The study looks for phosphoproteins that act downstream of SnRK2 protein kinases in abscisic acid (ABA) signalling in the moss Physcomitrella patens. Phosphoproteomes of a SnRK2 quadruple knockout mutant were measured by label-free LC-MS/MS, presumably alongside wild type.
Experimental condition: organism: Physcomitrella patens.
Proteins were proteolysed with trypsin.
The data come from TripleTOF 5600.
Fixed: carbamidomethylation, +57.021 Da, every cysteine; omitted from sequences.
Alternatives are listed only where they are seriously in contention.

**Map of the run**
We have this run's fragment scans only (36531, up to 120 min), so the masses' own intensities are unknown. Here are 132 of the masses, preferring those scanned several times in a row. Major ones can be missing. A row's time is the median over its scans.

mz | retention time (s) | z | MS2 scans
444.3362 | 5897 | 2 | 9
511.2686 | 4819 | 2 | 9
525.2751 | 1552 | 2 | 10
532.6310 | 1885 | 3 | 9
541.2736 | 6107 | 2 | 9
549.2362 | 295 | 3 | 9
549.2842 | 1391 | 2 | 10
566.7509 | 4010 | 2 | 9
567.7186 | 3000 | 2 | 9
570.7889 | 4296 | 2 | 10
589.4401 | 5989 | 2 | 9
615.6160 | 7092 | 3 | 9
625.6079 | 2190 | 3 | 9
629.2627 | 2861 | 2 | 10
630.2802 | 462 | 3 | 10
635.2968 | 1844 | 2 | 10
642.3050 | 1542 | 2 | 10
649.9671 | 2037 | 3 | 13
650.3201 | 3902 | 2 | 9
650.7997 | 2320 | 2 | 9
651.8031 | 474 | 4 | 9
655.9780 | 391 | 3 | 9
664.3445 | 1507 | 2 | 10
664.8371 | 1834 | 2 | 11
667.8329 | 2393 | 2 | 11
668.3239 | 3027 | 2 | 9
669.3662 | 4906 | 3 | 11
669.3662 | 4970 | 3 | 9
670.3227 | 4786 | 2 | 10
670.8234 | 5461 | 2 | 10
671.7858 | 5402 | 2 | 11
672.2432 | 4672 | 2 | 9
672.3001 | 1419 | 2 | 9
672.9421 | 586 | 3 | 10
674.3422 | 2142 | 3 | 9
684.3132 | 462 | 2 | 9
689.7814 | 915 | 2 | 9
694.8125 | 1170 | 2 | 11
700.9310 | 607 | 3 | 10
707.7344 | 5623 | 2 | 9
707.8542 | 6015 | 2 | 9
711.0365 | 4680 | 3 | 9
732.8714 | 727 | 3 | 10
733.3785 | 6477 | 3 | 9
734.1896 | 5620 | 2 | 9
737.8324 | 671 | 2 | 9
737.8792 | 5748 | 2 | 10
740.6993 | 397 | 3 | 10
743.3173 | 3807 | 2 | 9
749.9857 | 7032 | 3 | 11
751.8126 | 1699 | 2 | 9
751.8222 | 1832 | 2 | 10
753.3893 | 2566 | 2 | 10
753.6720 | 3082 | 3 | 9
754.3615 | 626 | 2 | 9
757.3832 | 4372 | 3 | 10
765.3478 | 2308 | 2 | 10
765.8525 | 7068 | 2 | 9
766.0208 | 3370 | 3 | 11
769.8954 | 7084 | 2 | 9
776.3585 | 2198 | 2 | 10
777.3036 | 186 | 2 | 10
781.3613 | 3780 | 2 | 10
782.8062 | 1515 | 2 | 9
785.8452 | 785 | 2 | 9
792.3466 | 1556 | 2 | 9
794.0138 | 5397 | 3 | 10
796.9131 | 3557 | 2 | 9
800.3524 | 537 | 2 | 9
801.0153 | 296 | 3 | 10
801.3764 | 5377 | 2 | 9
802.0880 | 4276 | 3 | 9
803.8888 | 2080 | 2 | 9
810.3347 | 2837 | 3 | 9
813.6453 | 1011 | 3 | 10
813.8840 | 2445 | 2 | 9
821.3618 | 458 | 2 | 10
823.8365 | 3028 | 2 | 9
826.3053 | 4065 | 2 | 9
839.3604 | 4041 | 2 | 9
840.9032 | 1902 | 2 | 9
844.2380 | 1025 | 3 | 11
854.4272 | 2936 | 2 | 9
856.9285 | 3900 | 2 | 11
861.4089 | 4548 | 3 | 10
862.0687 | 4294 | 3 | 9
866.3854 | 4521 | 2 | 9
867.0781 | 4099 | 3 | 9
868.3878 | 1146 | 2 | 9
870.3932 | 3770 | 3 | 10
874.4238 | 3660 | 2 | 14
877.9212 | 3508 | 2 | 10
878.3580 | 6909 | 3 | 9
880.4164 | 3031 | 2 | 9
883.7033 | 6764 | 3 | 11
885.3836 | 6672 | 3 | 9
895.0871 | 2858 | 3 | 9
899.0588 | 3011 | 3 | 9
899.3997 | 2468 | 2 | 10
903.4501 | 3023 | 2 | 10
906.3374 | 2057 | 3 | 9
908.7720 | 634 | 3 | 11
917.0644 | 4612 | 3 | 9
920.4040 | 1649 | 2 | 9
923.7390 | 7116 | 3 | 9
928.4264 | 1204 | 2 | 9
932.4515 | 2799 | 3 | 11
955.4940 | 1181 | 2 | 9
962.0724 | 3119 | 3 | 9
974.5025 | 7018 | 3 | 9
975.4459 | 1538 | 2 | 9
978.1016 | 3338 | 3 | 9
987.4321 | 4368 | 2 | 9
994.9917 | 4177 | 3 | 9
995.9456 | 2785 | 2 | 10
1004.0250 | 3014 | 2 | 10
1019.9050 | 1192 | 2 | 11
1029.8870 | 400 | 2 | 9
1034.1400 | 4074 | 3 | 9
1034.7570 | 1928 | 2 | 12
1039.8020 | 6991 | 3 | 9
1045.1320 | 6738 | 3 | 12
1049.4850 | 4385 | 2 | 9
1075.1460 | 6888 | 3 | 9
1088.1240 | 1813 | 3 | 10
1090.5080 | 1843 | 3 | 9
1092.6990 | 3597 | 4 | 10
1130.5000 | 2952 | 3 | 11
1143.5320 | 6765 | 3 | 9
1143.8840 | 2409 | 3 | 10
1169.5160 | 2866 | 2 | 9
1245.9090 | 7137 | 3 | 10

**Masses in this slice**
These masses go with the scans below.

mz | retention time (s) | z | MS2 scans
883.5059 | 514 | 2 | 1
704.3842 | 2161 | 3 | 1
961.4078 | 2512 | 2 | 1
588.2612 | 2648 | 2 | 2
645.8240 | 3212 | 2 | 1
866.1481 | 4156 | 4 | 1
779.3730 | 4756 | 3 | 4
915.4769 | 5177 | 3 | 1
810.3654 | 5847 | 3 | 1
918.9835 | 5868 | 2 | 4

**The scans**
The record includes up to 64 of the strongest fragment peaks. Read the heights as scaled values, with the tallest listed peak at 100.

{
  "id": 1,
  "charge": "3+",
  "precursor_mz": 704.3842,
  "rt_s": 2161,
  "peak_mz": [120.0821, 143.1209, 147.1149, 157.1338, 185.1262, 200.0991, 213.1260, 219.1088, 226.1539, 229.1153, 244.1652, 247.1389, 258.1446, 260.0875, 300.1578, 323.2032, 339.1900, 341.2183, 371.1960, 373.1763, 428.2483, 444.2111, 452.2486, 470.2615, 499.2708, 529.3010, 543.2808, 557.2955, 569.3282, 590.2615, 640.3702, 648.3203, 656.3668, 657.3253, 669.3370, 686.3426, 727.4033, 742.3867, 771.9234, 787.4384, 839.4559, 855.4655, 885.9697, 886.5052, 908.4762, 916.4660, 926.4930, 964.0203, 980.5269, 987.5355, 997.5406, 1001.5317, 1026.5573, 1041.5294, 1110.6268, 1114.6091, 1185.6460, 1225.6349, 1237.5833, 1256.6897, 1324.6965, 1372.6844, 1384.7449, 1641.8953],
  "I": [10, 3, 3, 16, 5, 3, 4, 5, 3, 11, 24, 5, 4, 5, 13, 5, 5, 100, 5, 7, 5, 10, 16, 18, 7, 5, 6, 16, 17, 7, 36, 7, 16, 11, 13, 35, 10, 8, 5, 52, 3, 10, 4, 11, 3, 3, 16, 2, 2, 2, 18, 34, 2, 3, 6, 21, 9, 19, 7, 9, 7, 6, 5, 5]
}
Identified fragments:
mz,ion
147.1149,y1
244.1652,y2
341.2183,y3
470.2615,y4
569.3282,y5
640.3702,y6
787.4384,y7
886.5052,y8
1001.5317,y9
1114.6091,y10
1185.6460,y11
1256.6897,y12
1384.7449,y13
964.0203,y19(2+)
185.1262,b2
300.1578,b3
444.2111,b5
557.2955,b6
656.3668,b7
727.4033,b8
855.4655,b9
926.4930,b10
997.5406,b11
1110.6268,b12
1225.6349,b13
1324.6965,b14
1641.8953,b17
226.1539,y2-18
452.2486,y4-18
908.4762,b10-18
157.1338,a2
529.3010,a6
258.1446,SGI internal
260.0875,DSG internal
371.1960,AALD internal
120.0821,F immonium
Likeliest peptide: ALDSGIVAQAALDVFAVEPPK
Estimated confidence: 99%

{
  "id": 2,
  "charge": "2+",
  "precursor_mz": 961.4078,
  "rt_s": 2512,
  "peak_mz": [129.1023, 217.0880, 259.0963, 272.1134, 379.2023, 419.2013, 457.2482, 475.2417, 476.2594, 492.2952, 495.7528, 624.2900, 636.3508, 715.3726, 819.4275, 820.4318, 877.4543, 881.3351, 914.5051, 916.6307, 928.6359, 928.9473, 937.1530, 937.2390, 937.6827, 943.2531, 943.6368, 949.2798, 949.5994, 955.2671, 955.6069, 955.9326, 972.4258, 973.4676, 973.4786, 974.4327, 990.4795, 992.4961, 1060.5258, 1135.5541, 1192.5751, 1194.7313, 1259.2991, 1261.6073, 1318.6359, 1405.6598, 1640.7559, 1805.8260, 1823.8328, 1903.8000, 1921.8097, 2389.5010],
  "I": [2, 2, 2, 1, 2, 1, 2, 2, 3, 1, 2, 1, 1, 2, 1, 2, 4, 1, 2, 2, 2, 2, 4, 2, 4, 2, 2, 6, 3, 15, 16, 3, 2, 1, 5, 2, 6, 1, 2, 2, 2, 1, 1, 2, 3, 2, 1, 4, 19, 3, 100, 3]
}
Identified fragments:
mz,ion
492.2952,y4
636.3508,y6
820.4318,y8
877.4543,y9
1135.5541,y13
1192.5751,y14
1060.5258,y12-18
1261.6073,y15-98
1405.6598,y17-98
1921.8097,precursor
Likeliest peptide: PSSFSGS[Phospho]GGGGSGPSGSLFGR
Estimated confidence: 70%
Could also be: PSSFS[Phospho]GSGGGGSGPSGSLFGR (prob. 15%)

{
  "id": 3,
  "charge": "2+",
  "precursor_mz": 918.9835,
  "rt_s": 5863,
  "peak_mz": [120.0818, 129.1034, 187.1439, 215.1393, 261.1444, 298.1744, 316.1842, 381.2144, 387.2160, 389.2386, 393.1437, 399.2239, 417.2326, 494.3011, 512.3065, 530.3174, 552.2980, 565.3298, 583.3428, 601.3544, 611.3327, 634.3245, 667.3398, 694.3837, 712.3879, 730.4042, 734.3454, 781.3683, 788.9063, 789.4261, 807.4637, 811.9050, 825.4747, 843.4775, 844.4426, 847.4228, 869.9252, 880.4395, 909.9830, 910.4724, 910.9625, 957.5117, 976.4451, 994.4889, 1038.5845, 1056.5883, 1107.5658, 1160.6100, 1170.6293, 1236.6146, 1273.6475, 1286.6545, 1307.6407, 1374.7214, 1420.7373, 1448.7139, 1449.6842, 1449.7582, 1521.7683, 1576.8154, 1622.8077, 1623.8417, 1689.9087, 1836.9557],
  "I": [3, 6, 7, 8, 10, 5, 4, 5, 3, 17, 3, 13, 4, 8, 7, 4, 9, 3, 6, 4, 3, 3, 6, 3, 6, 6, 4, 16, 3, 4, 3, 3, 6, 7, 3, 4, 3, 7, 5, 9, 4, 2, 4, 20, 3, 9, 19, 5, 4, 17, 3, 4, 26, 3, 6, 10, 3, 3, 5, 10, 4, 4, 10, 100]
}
Identified fragments:
mz,ion
1236.6146,y10
1307.6407,y11
1420.7373,y12
1521.7683,y13
1622.8077,y14
811.9050,y14(2+)
215.1393,b2
316.1842,b3
417.2326,b4
530.3174,b5
601.3544,b6
789.4261,b8
129.1034,y1-18
298.1744,b3-18
399.2239,b4-18
512.3065,b5-18
583.3428,b6-18
187.1439,a2
389.2386,a4
909.9830,precursor-18(2+)
910.4724,precursor-17(2+)
1836.9557,precursor
120.0818,F immonium
Likeliest peptide: LTTTIATSNM[Oxidation]HLFDKK
Estimated confidence: 90%

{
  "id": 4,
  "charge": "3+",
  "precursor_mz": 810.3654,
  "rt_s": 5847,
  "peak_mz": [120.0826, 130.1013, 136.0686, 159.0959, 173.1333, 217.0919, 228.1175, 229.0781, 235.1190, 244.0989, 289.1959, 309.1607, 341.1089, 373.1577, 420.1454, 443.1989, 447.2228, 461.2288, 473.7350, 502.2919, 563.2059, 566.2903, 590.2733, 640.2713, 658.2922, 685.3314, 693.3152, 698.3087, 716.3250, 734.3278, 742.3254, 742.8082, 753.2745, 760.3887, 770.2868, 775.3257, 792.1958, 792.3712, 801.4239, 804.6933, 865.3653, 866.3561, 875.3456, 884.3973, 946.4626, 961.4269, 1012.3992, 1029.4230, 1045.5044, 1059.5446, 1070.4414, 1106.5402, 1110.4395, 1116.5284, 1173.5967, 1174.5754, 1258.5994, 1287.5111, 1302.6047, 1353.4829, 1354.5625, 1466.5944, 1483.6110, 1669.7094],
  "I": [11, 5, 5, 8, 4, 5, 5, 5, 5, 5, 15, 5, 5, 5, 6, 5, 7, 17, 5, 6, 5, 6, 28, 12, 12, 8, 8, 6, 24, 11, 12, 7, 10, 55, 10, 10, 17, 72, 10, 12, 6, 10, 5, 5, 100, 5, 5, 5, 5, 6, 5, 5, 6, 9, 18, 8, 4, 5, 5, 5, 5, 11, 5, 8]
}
Identified fragments:
mz,ion
461.2288,y5
590.2733,y6
760.3887,y8
946.4626,y9
473.7350,y9(2+)
1059.5446,y10
1173.5967,y12
770.2868,b6
1483.6110,b13
742.3254,b13(2+)
1669.7094,b14
753.2745,b6-17
865.3653,b7-18
866.3561,b7-17
1110.4395,b9-17
1466.5944,b13-17
693.3152,b13-98(2+)
804.6933,precursor-17(3+)
120.0826,F immonium
Likeliest peptide: QRS[Phospho]GNFIEDEGGIWGLEGDAAK
Estimated confidence: 90%

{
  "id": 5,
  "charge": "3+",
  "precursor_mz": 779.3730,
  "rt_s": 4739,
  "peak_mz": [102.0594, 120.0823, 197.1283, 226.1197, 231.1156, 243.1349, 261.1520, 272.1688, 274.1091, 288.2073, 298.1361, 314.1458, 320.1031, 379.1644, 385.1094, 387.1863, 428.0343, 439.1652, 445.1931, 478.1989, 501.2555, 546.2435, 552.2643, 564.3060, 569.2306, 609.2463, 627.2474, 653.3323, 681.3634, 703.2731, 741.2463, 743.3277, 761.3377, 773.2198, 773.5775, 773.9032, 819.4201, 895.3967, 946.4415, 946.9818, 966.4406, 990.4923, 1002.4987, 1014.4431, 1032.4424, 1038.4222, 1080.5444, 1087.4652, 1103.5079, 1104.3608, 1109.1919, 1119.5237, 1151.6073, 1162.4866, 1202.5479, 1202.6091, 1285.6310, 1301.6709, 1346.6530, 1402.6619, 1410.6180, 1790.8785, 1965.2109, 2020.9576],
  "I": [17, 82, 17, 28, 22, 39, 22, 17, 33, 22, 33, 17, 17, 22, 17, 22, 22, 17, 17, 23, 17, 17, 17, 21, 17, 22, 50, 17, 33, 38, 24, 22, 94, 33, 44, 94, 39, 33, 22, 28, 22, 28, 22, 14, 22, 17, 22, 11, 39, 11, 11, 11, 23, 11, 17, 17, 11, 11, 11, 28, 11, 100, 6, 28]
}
Identified fragments:
mz,ion
288.2073,y2
564.3060,y4
966.4406,y8
1103.5079,y9
552.2643,y9(2+)
1301.6709,y11
1790.8785,y15
2020.9576,y17
445.1931,b4
546.2435,b5
298.1361,b3-18
120.0823,F immonium
Likeliest peptide: DSLETPQYTVVHAESDFEIR
Estimated confidence: 80%

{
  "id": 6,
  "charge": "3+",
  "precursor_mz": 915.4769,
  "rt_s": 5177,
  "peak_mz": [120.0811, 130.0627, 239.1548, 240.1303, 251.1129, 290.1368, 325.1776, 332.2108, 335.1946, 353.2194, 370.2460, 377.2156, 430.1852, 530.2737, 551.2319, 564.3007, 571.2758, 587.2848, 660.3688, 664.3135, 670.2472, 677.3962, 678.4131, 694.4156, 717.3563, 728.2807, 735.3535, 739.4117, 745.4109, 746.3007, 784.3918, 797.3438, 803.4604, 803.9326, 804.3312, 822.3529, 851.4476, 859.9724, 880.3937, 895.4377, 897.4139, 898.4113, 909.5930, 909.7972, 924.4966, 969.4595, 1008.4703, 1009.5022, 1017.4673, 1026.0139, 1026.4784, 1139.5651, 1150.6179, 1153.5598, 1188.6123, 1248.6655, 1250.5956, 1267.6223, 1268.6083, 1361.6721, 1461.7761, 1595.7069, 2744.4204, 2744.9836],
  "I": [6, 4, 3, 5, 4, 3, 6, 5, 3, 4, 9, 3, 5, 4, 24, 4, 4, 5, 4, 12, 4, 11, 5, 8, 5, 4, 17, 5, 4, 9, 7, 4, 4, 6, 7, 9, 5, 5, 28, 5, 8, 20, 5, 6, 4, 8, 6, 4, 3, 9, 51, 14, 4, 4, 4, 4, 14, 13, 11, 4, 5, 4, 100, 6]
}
Identified fragments:
mz,ion
551.2319,y5
664.3135,y6
735.3535,y7
898.4113,y8
969.4595,y9
1026.4784,y10
1139.5651,y11
1267.6223,y12
1026.0139,y20(2+)
370.2460,b3
694.4156,b6
739.4117,b14(2+)
859.9724,b16(2+)
880.3937,y8-18
1008.4703,y10-18
1250.5956,y12-17
1017.4673,y20-17(2+)
239.1548,b2-18
240.1303,b2-17
120.0811,b2-18(2+)
353.2194,b3-17
677.3962,b6-17
851.4476,b16-17(2+)
909.7972,precursor-17(3+)
2744.4204,precursor
571.2758,PGTSID internal
Likeliest peptide: QKLPNLPGTSIDNVQLGAYAISDDSK
Estimated confidence: 90%

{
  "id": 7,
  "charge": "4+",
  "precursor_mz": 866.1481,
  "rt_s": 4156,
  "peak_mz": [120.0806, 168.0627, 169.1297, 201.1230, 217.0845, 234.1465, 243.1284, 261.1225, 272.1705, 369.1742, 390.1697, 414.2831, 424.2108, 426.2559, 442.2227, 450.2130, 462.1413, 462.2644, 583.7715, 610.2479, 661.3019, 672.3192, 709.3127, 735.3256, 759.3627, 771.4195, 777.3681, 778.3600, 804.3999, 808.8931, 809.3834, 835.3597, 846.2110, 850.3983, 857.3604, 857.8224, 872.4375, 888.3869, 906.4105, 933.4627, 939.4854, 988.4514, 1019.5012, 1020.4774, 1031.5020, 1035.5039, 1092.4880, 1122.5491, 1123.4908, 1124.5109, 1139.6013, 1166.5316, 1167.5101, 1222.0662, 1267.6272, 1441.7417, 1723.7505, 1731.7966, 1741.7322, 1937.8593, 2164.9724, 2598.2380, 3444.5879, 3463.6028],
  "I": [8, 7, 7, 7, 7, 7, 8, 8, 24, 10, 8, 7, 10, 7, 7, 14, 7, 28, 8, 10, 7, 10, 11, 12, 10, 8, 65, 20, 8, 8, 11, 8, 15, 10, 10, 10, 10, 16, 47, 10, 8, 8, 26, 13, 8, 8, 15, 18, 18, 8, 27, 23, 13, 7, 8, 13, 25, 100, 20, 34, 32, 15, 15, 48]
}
Identified fragments:
mz,ion
234.1465,y2
450.2130,y4
777.3681,y7
906.4105,y8
1019.5012,y9
1166.5316,y10
583.7715,y10(2+)
201.1230,b3(2+)
1741.7322,b14
1937.8593,b16
1222.0662,b21(2+)
759.3627,y7-18
888.3869,y8-18
988.4514,y18-18(2+)
661.3019,b5-18
1723.7505,b14-18
2164.9724,b19-18
390.1697,M[Oxidation]IE internal
Likeliest peptide: RLMDYGYHAPTM[Dioxidation]SWPVSGTLM[Oxidation]IEPTESESK
Estimated confidence: 25%
Could also be: RLMDYGYHAPTMSW[Dioxidation]PVSGTLM[Oxidation]IEPTESESK (prob. 10%); RLM[Dioxidation]DYGYHAPTMSWPVSGTLM[Oxidation]IEPTESESK (prob. 5%)

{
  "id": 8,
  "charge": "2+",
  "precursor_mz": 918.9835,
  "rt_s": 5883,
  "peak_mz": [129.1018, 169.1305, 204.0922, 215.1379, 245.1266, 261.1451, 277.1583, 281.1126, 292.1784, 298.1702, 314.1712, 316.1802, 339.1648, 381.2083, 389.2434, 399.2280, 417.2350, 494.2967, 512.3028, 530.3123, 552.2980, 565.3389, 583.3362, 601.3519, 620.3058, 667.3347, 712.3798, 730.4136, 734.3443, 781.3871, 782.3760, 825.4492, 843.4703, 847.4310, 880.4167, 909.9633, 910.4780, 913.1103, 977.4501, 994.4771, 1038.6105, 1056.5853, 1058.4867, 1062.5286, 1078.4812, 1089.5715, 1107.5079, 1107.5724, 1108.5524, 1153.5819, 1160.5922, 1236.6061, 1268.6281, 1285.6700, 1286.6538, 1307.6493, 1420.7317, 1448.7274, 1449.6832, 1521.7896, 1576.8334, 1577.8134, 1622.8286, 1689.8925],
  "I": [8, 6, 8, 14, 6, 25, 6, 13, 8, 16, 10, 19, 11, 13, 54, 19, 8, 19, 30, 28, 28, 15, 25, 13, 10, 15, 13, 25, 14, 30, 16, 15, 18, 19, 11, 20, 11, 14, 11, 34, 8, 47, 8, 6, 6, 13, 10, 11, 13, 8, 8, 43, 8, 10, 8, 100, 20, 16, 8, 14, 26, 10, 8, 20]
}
The same precursor as scan 3 and at about the same time. The peaks in common include that scan's b4, b5, b6, y10, y11, y12, y13 and y14.
Identified fragments:
mz,ion
1236.6061,y10
1307.6493,y11
1420.7317,y12
1521.7896,y13
1622.8286,y14
215.1379,b2
417.2350,b4
530.3123,b5
601.3519,b6
129.1018,y1-18
298.1702,b3-18
399.2280,b4-18
512.3028,b5-18
583.3362,b6-18
389.2434,a4
909.9633,precursor-18(2+)
910.4780,precursor-17(2+)
Likeliest peptide: LTTTIATSNM[Oxidation]HLFDKK
Estimated confidence: 90%

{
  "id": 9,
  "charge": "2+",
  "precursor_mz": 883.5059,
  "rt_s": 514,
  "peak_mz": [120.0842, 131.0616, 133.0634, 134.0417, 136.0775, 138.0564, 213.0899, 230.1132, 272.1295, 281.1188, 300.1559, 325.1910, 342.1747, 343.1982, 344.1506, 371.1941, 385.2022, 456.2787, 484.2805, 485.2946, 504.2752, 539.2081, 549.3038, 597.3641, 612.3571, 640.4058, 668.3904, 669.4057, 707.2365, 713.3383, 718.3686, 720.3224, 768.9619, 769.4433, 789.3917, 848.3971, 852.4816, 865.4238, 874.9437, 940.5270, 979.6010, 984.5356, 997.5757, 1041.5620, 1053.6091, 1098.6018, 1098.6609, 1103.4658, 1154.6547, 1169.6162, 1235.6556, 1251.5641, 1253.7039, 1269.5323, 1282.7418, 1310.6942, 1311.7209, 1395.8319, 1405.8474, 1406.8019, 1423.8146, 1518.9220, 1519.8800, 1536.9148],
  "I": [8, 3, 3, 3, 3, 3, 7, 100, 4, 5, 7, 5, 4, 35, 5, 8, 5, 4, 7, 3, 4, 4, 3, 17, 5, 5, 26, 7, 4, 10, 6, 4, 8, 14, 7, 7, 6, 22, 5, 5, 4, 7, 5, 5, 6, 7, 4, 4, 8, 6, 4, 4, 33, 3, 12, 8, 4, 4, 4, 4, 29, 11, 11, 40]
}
Identified fragments:
mz,ion
133.0634,y1
230.1132,y2
343.1982,y3
456.2787,y4
997.5757,y10
1098.6018,y11
1282.7418,y13
1395.8319,y14
272.1295,b3
371.1941,b4
484.2805,b5
597.3641,b6
668.3904,b7
769.4433,b8
984.5356,b10
1041.5620,b11
1154.6547,b12
1253.7039,b13
1423.8146,b15
1536.9148,b16
213.0899,y2-17
325.1910,y3-18
1406.8019,b15-17
1519.8800,b16-17
640.4058,a7
300.1559,AEV internal
Likeliest peptide: AAEVILATNTGLVGILPN
Estimated confidence: 99%

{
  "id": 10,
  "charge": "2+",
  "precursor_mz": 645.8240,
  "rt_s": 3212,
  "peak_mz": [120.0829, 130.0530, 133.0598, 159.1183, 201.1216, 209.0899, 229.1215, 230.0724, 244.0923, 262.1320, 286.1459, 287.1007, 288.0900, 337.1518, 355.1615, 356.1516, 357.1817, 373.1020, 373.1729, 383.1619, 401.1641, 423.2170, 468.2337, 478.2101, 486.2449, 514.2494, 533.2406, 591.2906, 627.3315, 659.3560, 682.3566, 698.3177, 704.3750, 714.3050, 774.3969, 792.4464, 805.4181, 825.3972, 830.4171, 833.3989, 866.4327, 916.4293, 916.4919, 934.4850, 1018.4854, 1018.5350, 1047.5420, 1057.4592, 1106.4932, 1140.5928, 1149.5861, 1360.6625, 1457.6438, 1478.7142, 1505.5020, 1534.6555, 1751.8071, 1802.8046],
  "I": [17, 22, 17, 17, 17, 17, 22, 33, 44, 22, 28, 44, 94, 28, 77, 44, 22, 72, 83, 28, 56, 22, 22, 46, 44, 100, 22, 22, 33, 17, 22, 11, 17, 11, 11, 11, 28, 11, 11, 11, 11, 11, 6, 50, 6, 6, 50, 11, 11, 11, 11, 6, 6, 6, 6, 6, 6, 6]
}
Identified fragments:
mz,ion
262.1320,y2
478.2101,y4
591.2906,y5
704.3750,y6
805.4181,y7
934.4850,y8
1047.5420,y9
244.0923,b2
357.1817,b3
Likeliest peptide: DQLETLIESDK
Estimated confidence: 99%

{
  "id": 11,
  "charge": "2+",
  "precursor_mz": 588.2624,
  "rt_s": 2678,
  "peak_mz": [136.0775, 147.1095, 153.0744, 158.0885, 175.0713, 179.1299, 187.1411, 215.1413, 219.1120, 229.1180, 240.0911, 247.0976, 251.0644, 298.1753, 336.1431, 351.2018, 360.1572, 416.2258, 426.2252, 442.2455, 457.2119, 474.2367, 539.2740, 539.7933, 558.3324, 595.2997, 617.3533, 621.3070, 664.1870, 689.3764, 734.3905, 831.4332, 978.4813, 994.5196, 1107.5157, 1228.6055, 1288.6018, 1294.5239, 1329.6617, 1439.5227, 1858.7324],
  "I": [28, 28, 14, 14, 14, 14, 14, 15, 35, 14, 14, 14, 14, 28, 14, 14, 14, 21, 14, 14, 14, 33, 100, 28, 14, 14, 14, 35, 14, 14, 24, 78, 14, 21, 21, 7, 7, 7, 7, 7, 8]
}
Identified fragments:
mz,ion
474.2367,y4
621.3070,y5
734.3905,y6
831.4332,y7
416.2258,y7(2+)
994.5196,y8
457.2119,y4-17
539.2740,precursor-98(2+)
136.0775,Y immonium
Likeliest peptide: T[Phospho]YPLFSPDR
Estimated confidence: 85%
Could also be: TY[Phospho]PLFSPDR (prob. 10%)

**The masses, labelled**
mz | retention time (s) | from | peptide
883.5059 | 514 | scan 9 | AAEVILATNTGLVGILPN
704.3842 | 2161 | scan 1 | ALDSGIVAQAALDVFAVEPPK
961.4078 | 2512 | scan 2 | PSSFSGS[Phospho]GGGGSGPSGSLFGR (site uncertain)
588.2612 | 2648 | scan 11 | T[Phospho]YPLFSPDR (site uncertain)
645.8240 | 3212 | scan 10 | DQLETLIESDK
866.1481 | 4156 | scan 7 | RLMDYGYHAPTM[Dioxidation]SWPVSGTLM[Oxidation]IEPTESESK (only a guess)
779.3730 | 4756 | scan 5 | DSLETPQYTVVHAESDFEIR (uncertain)
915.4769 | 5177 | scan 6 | QKLPNLPGTSIDNVQLGAYAISDDSK
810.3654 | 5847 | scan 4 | QRS[Phospho]GNFIEDEGGIWGLEGDAAK
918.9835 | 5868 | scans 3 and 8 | LTTTIATSNM[Oxidation]HLFDKK